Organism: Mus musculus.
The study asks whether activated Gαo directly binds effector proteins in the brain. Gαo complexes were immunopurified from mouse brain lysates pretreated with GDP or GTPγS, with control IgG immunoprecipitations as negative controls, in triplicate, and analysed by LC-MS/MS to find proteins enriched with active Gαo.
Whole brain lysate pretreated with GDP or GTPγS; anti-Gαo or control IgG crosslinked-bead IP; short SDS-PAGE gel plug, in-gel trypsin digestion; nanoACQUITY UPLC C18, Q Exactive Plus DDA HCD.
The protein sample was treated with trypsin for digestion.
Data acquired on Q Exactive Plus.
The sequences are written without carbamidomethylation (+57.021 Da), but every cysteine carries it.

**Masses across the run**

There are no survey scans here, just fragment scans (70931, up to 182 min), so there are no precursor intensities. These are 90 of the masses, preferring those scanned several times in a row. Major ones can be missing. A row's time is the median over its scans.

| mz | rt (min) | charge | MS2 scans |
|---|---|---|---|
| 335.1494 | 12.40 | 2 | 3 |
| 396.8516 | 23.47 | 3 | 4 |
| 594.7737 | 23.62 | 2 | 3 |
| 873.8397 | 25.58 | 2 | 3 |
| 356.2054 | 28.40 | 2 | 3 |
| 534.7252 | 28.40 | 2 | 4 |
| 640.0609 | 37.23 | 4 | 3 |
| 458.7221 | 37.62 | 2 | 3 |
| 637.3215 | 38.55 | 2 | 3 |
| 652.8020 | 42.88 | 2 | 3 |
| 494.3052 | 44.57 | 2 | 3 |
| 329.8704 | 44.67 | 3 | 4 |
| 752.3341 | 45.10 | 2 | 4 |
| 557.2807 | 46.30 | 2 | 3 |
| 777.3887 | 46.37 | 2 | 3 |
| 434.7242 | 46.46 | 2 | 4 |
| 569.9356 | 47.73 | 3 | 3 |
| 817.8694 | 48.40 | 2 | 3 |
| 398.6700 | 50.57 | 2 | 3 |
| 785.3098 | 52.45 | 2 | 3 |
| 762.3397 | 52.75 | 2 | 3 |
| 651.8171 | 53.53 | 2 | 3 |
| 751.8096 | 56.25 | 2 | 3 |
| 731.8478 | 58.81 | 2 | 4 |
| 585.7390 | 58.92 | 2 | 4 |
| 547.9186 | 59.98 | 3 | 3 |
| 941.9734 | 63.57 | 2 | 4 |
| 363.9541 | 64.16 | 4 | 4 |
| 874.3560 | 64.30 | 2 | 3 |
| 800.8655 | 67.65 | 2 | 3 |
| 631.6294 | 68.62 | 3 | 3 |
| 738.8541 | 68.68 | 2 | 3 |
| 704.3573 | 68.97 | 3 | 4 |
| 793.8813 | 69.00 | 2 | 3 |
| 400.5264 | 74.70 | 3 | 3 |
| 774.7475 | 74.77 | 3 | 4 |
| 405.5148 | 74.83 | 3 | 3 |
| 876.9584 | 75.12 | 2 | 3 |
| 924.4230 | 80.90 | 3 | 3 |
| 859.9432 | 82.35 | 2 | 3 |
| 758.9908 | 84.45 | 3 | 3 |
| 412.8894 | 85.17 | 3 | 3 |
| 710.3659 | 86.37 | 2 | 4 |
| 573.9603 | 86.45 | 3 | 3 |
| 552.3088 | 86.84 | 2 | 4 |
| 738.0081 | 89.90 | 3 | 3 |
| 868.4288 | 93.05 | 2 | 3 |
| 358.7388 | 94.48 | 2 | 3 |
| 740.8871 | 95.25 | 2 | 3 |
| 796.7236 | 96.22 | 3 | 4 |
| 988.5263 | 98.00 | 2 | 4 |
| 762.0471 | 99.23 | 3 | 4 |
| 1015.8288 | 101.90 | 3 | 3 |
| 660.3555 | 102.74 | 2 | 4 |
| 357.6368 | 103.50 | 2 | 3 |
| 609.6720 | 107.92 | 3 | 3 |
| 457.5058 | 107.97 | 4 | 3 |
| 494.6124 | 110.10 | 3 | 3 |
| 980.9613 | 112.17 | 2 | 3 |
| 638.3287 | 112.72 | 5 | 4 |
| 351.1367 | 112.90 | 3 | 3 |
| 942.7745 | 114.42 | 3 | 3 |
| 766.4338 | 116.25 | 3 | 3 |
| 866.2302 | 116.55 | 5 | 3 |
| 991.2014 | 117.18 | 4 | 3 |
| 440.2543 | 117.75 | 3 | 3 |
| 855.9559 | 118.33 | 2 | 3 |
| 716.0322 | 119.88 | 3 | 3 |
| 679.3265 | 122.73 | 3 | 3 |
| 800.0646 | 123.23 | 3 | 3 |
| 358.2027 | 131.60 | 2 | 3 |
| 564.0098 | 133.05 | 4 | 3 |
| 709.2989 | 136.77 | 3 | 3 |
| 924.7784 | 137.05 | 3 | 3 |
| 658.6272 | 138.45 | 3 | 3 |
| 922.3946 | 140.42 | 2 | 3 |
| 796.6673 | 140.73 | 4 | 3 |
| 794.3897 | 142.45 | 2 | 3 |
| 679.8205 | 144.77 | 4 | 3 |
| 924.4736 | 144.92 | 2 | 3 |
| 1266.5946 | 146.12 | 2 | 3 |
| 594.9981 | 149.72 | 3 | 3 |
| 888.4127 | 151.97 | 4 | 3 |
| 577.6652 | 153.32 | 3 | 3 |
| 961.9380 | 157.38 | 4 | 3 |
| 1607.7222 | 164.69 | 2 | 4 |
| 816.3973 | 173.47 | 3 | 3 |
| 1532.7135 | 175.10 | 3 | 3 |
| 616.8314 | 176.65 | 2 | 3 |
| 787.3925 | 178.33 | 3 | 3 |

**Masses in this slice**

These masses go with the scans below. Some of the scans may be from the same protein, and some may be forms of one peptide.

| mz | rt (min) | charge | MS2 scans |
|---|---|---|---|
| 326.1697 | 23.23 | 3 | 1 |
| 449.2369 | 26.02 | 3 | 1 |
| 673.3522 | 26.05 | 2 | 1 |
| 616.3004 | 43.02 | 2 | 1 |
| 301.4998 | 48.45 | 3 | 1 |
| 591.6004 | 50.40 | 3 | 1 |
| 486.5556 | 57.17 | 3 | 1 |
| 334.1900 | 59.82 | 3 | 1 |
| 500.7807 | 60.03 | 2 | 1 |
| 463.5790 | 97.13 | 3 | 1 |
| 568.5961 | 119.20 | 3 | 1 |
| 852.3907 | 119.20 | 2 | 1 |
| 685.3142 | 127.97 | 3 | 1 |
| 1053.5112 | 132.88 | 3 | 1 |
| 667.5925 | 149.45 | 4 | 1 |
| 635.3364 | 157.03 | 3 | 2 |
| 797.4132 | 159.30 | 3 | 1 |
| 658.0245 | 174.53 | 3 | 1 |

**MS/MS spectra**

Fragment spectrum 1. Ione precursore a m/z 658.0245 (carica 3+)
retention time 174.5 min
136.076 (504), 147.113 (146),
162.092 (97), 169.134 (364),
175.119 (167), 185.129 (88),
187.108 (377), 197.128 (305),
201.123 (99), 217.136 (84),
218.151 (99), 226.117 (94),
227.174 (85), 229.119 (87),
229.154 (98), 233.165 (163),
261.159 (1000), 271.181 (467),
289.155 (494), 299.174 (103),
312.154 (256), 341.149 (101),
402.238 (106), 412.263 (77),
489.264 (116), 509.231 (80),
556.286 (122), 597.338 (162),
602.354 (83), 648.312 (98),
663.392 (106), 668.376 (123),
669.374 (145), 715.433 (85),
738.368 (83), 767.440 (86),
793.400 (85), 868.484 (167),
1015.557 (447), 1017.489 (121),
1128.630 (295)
Proposed peptides:
- [Acetyl]-VFLMDPVIFTVAHLEAK, good
Peak annotations: y1 at 147.113, int. PV-CO at 169.134, int. PV at 197.128, y2-NH3 at 201.123, y2 at 218.151, a2 at 261.159, b2 at 289.155, y5 2+ at 299.174, int. DPV at 312.154, b3 at 402.238, y5 at 597.338, b5 at 648.312, y6 at 668.376, y7 at 767.440, y8 at 868.484, y9 at 1015.557, y10 at 1128.630

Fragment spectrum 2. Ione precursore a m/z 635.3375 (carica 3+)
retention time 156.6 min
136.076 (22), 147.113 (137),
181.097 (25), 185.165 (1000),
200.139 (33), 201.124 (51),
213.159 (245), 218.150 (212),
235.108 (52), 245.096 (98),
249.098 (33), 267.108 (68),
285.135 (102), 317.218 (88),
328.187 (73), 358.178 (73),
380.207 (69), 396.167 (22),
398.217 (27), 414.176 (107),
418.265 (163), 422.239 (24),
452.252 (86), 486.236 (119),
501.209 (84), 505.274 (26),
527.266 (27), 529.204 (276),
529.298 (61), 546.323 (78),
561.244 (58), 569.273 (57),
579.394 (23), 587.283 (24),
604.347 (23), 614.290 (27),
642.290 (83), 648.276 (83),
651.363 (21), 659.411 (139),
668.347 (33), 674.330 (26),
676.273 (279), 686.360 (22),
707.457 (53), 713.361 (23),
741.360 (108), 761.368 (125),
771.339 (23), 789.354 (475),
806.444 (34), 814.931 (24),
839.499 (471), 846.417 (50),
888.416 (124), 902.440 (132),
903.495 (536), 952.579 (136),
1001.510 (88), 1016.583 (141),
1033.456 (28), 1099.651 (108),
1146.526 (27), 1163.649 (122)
Proposed peptides:
- VLDFEHFLPM[Oxidation]LQTVAK, firm
Peak annotations: y1 at 147.113, a2 at 185.165, y2-H2O at 200.139, y2-NH3 at 201.124, b2 at 213.159, y2 at 218.150, int. PM[Oxidation] at 245.096, int. EH-H2O at 249.098, int. EH at 267.108, int. HF at 285.135, y3 at 317.218, b3 at 328.187, int. LPM[Oxidation] at 358.178, int. FEH-H2O at 396.167, int. HFL at 398.217, int. FEH at 414.176, y4 at 418.265, y8 2+ at 452.252, int. PM[Oxidation]LQ at 486.236, int. DFEH at 529.204, y5-NH3 at 529.298, y5 at 546.323, int. FEHF at 561.244, int. PM[Oxidation]LQT at 587.283, b10-H2O 2+ at 614.290, y6 at 659.411, a6 at 713.361, b6 at 741.360, y7 at 806.444, y8-CH4SO at 839.499, b7 at 888.416, y8 at 903.495, y9-CH4SO at 952.579, b8 at 1001.510, y9 at 1016.583, y10-CH4SO at 1099.651, y10 at 1163.649

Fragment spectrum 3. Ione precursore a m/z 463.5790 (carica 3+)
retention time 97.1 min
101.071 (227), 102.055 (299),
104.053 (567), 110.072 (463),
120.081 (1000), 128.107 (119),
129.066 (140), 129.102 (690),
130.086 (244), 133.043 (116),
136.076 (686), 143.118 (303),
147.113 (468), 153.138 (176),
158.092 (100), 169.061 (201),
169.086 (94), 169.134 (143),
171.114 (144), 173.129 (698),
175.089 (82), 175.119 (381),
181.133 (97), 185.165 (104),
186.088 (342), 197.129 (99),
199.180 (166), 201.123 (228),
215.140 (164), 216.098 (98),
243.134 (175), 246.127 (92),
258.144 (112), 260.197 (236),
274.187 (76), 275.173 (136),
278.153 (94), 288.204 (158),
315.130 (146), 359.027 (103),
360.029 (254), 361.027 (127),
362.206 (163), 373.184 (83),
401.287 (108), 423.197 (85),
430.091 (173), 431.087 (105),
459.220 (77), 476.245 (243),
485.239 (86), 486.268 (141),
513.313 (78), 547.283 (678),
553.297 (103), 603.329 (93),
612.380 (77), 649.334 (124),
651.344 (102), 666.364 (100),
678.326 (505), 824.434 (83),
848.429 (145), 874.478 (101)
Proposed peptides:
- GQELIGLMANSQK, firm
Peak annotations: imm(Q) at 101.071, imm(E) at 102.055, imm(M) at 104.053, y1-H2O at 129.102, y1-NH3 at 130.086, y1 at 147.113, a2 at 158.092, b2-NH3 at 169.061, b2 at 186.088, y2-NH3 at 258.144, y2 at 275.173, b3 at 315.130, y3 at 362.206, y4-NH3 at 459.220, y4 at 476.245, y5 at 547.283, y6 at 678.326, b8-H2O at 824.434, y8 at 848.429

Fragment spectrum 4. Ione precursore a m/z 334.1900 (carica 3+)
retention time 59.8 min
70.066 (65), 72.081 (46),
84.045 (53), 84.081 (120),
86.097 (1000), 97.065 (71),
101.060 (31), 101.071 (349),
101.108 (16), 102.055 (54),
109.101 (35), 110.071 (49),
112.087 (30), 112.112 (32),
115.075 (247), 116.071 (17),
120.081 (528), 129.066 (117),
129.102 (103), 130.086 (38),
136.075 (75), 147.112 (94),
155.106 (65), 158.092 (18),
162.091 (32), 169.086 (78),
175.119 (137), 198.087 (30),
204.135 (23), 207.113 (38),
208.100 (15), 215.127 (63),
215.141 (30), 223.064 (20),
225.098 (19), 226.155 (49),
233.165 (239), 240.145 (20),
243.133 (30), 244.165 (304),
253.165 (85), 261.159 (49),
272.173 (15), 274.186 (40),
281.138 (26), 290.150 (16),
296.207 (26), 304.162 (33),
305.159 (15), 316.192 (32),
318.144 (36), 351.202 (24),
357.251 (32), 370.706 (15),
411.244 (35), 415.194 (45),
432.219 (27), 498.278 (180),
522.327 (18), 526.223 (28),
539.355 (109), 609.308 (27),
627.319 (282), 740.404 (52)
Proposed peptides:
- IFLESHVR, firm
Peak annotations: imm(V) at 72.081, imm(E-H2O) at 84.045, imm(L/I) at 86.097, imm(E) at 102.055, imm(H) at 110.071, imm(R-NH3) at 112.087, imm(F) at 120.081, y1-NH3 at 158.092, y1 at 175.119, int. LE-CO at 215.141, int. SH at 225.098, a2 at 233.165, int. LE at 243.133, b2 at 261.159, y2 at 274.186, y5-H2O 2+ at 305.159, y6 2+ at 370.706, y3 at 411.244, y4 at 498.278, y5-H2O at 609.308, y5 at 627.319, y6 at 740.404

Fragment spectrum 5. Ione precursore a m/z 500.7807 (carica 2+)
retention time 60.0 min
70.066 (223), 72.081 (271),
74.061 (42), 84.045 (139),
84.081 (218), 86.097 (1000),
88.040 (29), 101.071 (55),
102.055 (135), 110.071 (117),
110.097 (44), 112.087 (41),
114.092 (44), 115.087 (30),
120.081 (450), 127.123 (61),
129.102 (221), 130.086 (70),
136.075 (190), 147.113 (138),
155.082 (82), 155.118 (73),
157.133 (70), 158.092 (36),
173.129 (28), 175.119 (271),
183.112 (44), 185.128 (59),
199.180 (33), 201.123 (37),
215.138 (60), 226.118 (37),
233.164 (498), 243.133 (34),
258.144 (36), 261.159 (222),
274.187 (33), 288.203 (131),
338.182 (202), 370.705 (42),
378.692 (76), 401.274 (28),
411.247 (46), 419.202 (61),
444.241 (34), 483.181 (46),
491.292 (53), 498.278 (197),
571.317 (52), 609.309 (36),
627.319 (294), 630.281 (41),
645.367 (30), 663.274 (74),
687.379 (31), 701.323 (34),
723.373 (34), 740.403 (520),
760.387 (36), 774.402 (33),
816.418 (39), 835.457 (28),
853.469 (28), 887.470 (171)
Same neutral mass as scan 4, in a different charge state and at about the same time. Recurring here: scan 4's b2, y1, y2, y3, y4, y5, y6 and y6 2+.
Proposed peptides:
- IFLESHVR, firm
Peak annotations: imm(V) at 72.081, imm(E-H2O) at 84.045, imm(L/I) at 86.097, imm(E) at 102.055, imm(H) at 110.071, imm(R-NH3) at 112.087, imm(F) at 120.081, y1-NH3 at 158.092, y1 at 175.119, int. LE-CO at 215.138, a2 at 233.164, int. LE at 243.133, b2 at 261.159, y2 at 274.187, y6 2+ at 370.705, y3 at 411.247, y7 2+ at 444.241, y4 at 498.278, y5-H2O at 609.309, y5 at 627.319, y6-NH3 at 723.373, y6 at 740.403, y7 at 887.470

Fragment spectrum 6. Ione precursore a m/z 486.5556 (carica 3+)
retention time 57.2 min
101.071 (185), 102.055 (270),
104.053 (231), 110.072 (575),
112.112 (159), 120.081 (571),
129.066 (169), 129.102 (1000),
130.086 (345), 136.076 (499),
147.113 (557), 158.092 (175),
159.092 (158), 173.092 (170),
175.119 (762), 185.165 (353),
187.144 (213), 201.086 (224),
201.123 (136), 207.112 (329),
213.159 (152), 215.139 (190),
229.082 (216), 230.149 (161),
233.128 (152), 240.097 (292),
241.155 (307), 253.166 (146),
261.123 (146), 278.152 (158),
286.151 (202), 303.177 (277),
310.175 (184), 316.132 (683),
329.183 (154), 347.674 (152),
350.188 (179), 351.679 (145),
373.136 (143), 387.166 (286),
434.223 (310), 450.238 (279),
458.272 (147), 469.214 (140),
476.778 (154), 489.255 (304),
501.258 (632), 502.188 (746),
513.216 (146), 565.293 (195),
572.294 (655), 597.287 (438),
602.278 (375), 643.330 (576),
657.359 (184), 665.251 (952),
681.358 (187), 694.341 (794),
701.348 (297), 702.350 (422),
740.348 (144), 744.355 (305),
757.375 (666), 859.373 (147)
Proposed peptides:
- DRDDYVPYTGEK, firm
Peak annotations: imm(E) at 102.055, y1-H2O at 129.102, y1-NH3 at 130.086, imm(Y) at 136.076, y1 at 147.113, y6 2+ at 347.674, b3 at 387.166, y4 at 434.223, b4 at 502.188, y5 at 597.287, b5 at 665.251, y6 at 694.341

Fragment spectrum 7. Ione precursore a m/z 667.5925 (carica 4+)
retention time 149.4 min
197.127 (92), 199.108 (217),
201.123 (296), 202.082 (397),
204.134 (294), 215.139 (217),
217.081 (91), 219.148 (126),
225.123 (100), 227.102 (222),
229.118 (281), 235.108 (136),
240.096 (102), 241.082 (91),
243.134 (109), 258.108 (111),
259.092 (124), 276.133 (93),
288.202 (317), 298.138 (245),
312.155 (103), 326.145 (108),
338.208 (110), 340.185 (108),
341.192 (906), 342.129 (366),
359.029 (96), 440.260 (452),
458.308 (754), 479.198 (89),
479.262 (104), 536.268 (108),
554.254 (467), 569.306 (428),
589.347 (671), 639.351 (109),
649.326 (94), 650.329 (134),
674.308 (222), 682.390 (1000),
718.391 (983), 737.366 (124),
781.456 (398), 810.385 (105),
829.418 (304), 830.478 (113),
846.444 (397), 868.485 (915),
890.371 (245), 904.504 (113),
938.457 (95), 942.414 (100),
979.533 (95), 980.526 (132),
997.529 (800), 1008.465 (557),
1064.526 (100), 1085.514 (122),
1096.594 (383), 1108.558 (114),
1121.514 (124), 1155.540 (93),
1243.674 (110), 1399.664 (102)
Proposed peptides:
- ATSNLTQEHMPTLFVESVLEVHGK, good
Peak annotations: y2 at 204.134, y3 at 341.192, y4 at 440.260, int. LEVH at 479.262, y5 at 569.306, y6 at 682.390, y7 at 781.456, y8 at 868.485, y9-H2O at 979.533, y9 at 997.529, y10 at 1096.594, y11 at 1243.674

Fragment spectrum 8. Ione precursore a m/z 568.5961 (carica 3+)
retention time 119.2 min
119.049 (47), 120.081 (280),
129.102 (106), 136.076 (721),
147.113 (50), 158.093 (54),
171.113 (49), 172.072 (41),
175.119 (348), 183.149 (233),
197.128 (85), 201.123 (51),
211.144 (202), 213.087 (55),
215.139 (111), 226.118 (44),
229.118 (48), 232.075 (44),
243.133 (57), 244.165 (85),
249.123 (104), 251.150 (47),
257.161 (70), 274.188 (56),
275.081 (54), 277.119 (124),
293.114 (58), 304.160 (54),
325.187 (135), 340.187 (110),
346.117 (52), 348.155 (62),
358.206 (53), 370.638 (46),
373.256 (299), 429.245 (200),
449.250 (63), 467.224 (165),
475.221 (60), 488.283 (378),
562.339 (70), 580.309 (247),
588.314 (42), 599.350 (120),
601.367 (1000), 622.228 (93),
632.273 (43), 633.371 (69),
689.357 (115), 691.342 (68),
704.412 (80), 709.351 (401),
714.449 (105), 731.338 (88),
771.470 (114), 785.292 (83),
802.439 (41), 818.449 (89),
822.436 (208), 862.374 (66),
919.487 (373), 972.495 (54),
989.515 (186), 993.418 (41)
Proposed peptides:
- FEACNYPLELYER, firm
Peak annotations: imm(F) at 120.081, imm(Y) at 136.076, y1-NH3 at 158.093, y1 at 175.119, a2 at 249.123, b2 at 277.119, y2 at 304.160, int. PLE at 340.187, int. ACN at 346.117, b3 at 348.155, y3 at 467.224, y4 at 580.309, b5 at 622.228, y5-H2O at 691.342, y5 at 709.351, b6 at 785.292, y6 at 822.436, y7 at 919.487

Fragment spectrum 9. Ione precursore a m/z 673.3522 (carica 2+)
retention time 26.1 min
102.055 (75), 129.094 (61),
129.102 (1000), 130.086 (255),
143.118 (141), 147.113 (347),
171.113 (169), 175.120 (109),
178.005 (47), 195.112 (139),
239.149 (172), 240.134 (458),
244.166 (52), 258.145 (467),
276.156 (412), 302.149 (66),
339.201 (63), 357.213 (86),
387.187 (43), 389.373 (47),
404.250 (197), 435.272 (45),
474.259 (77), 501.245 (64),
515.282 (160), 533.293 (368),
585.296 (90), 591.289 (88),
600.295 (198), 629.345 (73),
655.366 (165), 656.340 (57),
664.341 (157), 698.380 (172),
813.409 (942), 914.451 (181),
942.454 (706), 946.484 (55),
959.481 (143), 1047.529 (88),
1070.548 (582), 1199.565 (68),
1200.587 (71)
Proposed peptides:
- VREAELDEKEK, firm
Peak annotations: imm(E) at 102.055, y1-H2O at 129.102, y1-NH3 at 130.086, y1 at 147.113, b2-NH3 at 239.149, y2-H2O at 258.145, y2 at 276.156, int. EKE at 387.187, y3 at 404.250, y4-H2O at 515.282, y4 at 533.293, b5 at 585.296, b10-H2O 2+ at 591.289, b10 2+ at 600.295, p-H2O 2+ at 664.341, b6 at 698.380, b7 at 813.409, a8 at 914.451, b8 at 942.454, b9 at 1070.548

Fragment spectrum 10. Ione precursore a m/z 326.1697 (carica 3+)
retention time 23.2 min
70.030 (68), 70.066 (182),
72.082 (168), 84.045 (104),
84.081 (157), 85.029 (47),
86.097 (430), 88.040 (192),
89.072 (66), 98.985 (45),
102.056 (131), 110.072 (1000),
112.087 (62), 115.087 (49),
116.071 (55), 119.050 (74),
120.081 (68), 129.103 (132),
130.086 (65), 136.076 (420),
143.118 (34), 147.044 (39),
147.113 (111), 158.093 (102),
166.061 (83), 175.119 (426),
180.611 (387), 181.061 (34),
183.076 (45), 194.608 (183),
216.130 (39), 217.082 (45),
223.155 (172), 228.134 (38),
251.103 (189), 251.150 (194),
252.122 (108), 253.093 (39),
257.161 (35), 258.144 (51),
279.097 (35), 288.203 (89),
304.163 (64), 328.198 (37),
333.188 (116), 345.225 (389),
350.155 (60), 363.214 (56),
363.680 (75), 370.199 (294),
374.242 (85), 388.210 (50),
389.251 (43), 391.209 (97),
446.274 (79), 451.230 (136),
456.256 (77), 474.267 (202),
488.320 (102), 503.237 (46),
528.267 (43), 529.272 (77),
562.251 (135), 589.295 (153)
Proposed peptides:
- HIHDEGLR, firm
Peak annotations: imm(E-H2O) at 84.045, imm(L/I) at 86.097, imm(D) at 88.040, imm(E) at 102.056, imm(H) at 110.072, imm(R-NH3) at 112.087, y1-NH3 at 158.093, y1 at 175.119, b3 2+ at 194.608, a2 at 223.155, b2 at 251.150, b4 2+ at 252.122, int. HD at 253.093, y2 at 288.203, y3-NH3 at 328.198, y3 at 345.225, y6 2+ at 363.680, b3-H2O at 370.199, b3 at 388.210, y4-H2O at 456.256, y4 at 474.267, b4 at 503.237, y5 at 589.295

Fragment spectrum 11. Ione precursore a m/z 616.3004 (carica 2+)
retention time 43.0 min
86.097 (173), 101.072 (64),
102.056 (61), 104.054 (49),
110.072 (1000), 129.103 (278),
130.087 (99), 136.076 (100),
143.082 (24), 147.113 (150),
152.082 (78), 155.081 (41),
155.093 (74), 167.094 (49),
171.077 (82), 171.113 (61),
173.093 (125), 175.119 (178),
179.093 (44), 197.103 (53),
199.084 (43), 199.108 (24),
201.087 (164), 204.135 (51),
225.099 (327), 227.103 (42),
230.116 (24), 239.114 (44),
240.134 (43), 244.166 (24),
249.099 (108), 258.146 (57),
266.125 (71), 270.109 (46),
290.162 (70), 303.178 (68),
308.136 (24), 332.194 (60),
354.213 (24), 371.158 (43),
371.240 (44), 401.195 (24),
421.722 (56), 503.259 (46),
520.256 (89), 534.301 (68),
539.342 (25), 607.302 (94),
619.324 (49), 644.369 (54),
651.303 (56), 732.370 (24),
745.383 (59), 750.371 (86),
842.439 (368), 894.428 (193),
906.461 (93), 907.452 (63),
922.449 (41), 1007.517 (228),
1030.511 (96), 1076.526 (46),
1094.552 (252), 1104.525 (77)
Proposed peptides: none found

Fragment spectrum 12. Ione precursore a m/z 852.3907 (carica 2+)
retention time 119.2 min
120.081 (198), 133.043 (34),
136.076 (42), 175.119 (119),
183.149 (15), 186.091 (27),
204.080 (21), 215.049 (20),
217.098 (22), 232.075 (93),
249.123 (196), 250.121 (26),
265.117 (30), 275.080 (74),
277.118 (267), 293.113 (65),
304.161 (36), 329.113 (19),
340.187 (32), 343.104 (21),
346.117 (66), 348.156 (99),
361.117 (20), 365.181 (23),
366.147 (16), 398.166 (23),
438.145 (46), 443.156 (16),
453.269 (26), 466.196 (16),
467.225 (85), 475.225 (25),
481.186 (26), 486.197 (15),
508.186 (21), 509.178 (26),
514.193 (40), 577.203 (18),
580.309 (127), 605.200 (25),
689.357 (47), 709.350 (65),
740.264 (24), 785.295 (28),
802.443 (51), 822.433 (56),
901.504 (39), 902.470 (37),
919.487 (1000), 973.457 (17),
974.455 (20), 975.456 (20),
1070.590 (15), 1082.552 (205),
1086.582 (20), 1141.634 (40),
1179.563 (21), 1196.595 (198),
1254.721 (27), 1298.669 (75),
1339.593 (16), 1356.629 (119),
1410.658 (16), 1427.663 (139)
Same neutral mass as scan 8, at another charge and at about the same time. Recurring here: scan 8's b6, y1, y2, y3, y4, y5, y6 and y7.
Proposed peptides:
- FEACNYPLELYER, firm
Peak annotations: imm(F) at 120.081, imm(C(cam)) at 133.043, imm(Y) at 136.076, y1 at 175.119, int. AC-CO at 204.080, int. AC at 232.075, a2 at 249.123, int. YE-CO at 265.117, int. CN at 275.080, b2 at 277.118, int. YE at 293.113, y2 at 304.161, int. PLE at 340.187, int. ACN at 346.117, b3 at 348.156, int. EAC at 361.117, int. CNY at 438.145, int. PLEL at 453.269, y3 at 467.225, b4 at 508.186, int. ACNY at 509.178, y4 at 580.309, b5-NH3 at 605.200, y5 at 709.350, b6 at 785.295, y6 at 822.433, y7-NH3 at 902.470, y7 at 919.487, y8 at 1082.552, y9-NH3 at 1179.563, y9 at 1196.595, y10-NH3 at 1339.593, y10 at 1356.629, y11 at 1427.663

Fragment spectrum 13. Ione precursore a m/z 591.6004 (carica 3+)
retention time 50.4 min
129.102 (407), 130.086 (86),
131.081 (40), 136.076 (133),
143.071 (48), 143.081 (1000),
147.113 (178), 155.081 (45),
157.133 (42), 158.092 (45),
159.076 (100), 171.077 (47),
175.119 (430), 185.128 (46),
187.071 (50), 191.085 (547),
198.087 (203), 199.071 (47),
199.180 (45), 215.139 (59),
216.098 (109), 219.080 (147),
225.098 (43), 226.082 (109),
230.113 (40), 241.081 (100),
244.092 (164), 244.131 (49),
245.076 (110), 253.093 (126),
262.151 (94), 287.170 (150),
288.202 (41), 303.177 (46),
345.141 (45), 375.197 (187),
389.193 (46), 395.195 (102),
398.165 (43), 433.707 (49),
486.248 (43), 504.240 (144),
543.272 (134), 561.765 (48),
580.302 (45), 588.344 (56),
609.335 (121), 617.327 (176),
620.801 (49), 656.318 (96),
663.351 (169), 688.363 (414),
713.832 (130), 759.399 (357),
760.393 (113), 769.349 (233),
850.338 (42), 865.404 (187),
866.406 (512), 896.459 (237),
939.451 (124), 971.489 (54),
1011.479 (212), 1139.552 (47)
Proposed peptides:
- SMQDATQDHAALEAER, firm
Peak annotations: y1-NH3 at 158.092, y1 at 175.119, a2 at 191.085, b2 at 219.080, int. TQD at 345.141, y3 at 375.197, y4 at 504.240, y10-NH3 2+ at 561.765, y5 at 617.327, y11 2+ at 620.801, y12 2+ at 656.318, y6 at 688.363, y13 2+ at 713.832, y7 at 759.399, y14-NH3 2+ at 769.349, y8 at 896.459, y9 at 1011.479, y10 at 1139.552

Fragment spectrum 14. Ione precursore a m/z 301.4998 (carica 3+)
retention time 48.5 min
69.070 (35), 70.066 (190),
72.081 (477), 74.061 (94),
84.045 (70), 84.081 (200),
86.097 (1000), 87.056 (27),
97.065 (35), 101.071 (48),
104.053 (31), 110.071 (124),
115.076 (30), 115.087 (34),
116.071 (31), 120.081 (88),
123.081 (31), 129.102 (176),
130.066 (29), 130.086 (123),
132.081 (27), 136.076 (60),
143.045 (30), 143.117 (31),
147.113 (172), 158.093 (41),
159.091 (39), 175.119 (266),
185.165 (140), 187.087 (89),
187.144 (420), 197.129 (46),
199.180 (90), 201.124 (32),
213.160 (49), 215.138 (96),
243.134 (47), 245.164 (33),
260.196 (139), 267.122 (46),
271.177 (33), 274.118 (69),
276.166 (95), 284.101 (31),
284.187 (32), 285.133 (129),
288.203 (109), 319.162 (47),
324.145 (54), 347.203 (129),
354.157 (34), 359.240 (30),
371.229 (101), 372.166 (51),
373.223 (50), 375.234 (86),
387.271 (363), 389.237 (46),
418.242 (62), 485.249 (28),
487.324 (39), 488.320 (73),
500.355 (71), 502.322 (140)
Proposed peptides:
- HFSLAATR, firm
Peak annotations: imm(T) at 74.061, imm(L/I) at 86.097, imm(H) at 110.071, imm(F) at 120.081, y1-NH3 at 158.093, y1 at 175.119, b2-H2O at 267.122, y2 at 276.166, b2 at 285.133, y3 at 347.203, b3-H2O at 354.157, b3 at 372.166, y4 at 418.242, b4 at 485.249

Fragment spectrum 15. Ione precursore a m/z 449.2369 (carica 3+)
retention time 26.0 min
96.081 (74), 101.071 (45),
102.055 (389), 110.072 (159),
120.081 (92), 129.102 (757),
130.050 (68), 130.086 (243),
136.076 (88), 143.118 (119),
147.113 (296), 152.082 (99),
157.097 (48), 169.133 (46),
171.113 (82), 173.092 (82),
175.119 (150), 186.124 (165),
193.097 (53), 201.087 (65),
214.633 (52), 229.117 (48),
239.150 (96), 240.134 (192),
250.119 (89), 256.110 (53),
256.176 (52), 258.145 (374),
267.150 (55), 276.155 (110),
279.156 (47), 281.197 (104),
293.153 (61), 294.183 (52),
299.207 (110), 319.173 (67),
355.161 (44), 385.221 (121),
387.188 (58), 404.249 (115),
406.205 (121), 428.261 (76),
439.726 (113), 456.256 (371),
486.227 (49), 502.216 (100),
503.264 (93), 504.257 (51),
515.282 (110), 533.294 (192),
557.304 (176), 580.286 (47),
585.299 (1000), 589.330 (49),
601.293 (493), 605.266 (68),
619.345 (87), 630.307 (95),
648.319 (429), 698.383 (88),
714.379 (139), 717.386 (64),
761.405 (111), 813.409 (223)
Same neutral mass as scan 9, in a different charge state and at about the same time. Recurring here: that scan's b5, b6, b7, y1, y2, y3 and y4.
Proposed peptides:
- VREAELDEKEK, firm
Peak annotations: imm(E) at 102.055, b2-NH3 2+ at 120.081, y1-H2O at 129.102, y1-NH3 at 130.086, y1 at 147.113, int. EA-CO at 173.092, int. EA at 201.087, int. LD at 229.117, b2-NH3 at 239.150, b2 at 256.176, y2-H2O at 258.145, y4 2+ at 267.150, y2 at 276.155, b5 2+ at 293.153, b3 at 385.221, int. EKE at 387.188, y3 at 404.249, a4 at 428.261, b4 at 456.256, int. REAE at 486.227, int. DEKE at 502.216, y4-H2O at 515.282, y4 at 533.294, a5 at 557.304, b5 at 585.299, y5-H2O at 630.307, y5 at 648.319, b6 at 698.383, y6 at 761.405, b7 at 813.409

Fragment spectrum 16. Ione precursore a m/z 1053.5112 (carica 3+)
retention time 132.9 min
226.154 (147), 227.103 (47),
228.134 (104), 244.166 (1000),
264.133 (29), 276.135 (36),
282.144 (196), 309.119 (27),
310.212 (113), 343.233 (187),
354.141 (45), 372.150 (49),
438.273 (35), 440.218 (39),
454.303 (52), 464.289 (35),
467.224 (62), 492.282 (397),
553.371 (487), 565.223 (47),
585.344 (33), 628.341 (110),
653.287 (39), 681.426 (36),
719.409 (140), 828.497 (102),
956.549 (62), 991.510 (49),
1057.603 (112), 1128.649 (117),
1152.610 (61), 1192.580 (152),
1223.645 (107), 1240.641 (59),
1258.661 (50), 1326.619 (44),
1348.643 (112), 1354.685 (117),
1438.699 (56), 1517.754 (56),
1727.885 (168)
Proposed peptides: unidentified

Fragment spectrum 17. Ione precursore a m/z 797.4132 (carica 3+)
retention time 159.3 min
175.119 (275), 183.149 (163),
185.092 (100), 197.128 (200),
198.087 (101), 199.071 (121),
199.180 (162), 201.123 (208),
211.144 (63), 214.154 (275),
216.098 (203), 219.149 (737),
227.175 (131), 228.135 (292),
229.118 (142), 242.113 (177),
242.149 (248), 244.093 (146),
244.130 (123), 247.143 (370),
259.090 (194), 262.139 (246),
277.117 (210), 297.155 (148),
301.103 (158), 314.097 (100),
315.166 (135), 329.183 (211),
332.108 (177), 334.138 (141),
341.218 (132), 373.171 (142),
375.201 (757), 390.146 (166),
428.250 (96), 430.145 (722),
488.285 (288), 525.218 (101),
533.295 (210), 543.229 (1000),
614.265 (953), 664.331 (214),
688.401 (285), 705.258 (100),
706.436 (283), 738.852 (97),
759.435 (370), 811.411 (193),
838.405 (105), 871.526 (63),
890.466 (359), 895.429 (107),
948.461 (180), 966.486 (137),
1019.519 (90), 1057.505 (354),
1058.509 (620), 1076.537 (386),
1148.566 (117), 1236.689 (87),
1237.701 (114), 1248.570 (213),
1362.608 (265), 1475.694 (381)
Proposed peptides:
- FVQLINTVLNGDQHFMSALDK, firm
Peak annotations: a2 at 219.149, y2-H2O at 244.130, b2 at 247.143, y2 at 262.139, int. NTV-H2O at 297.155, int. NTV at 315.166, int. INT at 329.183, int. VQL at 341.218, b3 at 375.201, y4-H2O at 428.250, b4 at 488.285, y5 at 533.295, y6 at 664.331, y7 at 811.411, y15 2+ at 838.405, y16 2+ at 895.429, y8 at 948.461, y9-H2O at 1058.509, y11 at 1248.570, y12 at 1362.608, y13 at 1475.694

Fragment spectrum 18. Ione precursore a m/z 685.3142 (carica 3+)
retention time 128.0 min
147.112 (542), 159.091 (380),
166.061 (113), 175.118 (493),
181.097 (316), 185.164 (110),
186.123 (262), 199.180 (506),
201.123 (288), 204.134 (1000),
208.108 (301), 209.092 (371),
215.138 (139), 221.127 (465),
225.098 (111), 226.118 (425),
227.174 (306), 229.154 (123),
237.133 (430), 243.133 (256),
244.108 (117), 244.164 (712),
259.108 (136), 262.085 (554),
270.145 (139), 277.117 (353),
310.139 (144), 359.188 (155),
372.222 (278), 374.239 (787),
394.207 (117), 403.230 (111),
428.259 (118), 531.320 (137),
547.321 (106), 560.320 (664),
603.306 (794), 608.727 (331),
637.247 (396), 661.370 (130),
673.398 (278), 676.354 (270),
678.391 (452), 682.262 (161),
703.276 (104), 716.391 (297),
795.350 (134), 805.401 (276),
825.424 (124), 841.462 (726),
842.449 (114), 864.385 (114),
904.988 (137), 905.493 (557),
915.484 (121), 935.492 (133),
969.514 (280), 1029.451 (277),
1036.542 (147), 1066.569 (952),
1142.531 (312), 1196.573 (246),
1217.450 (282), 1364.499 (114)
Proposed peptides:
- QPTFCSHCTDFIWGIGK, firm
Peak annotations: y1 at 147.112, imm(W) at 159.091, y2-H2O at 186.123, y2 at 204.134, b2-H2O at 208.108, b2-NH3 at 209.092, b2 at 226.118, b3-NH3 at 310.139, y4 at 374.239, y5 at 560.320, b10-H2O 2+ at 608.727, y6 at 673.398, b11-H2O 2+ at 682.262, y14 2+ at 864.385, y8 at 935.492, y9 at 1036.542, y10 at 1196.573, b11-NH3 at 1364.499

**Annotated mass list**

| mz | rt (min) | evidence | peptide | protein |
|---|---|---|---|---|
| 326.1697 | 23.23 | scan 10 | HIHDEGLR | Cul2 |
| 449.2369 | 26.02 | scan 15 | VREAELDEKEK | Ank2 |
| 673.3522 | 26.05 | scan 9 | VREAELDEKEK | Ank2 |
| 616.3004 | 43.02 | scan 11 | no label | - |
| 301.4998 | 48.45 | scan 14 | HFSLAATR | Tmod3 |
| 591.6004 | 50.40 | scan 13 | SMQDATQDHAALEAER | Cgn |
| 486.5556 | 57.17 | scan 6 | DRDDYVPYTGEK | Tmod3 |
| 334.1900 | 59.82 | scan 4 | IFLESHVR | Cul2 |
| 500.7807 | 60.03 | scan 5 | IFLESHVR | Cul2 |
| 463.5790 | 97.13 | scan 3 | GQELIGLMANSQK | Snap47 |
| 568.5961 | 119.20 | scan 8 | FEACNYPLELYER | Prkcg |
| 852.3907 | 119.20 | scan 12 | FEACNYPLELYER | Prkcg |
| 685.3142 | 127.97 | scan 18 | QPTFCSHCTDFIWGIGK | Prkcg |
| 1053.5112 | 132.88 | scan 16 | no label | - |
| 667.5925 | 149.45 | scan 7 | ATSNLTQEHMPTLFVESVLEVHGK | Cul2 |
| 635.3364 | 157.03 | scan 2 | VLDFEHFLPM[Oxidation]LQTVAK | Myl6 |
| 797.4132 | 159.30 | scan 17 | FVQLINTVLNGDQHFMSALDK | Cul2 |
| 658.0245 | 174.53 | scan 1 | [Acetyl]-VFLMDPVIFTVAHLEAK | Adgrl1 |

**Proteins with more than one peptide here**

- Scans 4, 5, 7, 10 and 17: 4 peptides of Cullin-2 (Cul2, Q9D4H8). These scans cover residues 63-70 and 318-370 of its 745 residues.
- Scans 6 and 14: 2 peptides of Tropomodulin-3 (Tmod3, Q9JHJ0). These scans cover residues 82-93 and 231-238 of its 352 residues.
- Scans 8, 12 and 18: 2 peptides of Protein kinase C gamma type (Prkcg, P63318). These scans cover residues 45-61 and 302-314 of its 697 residues.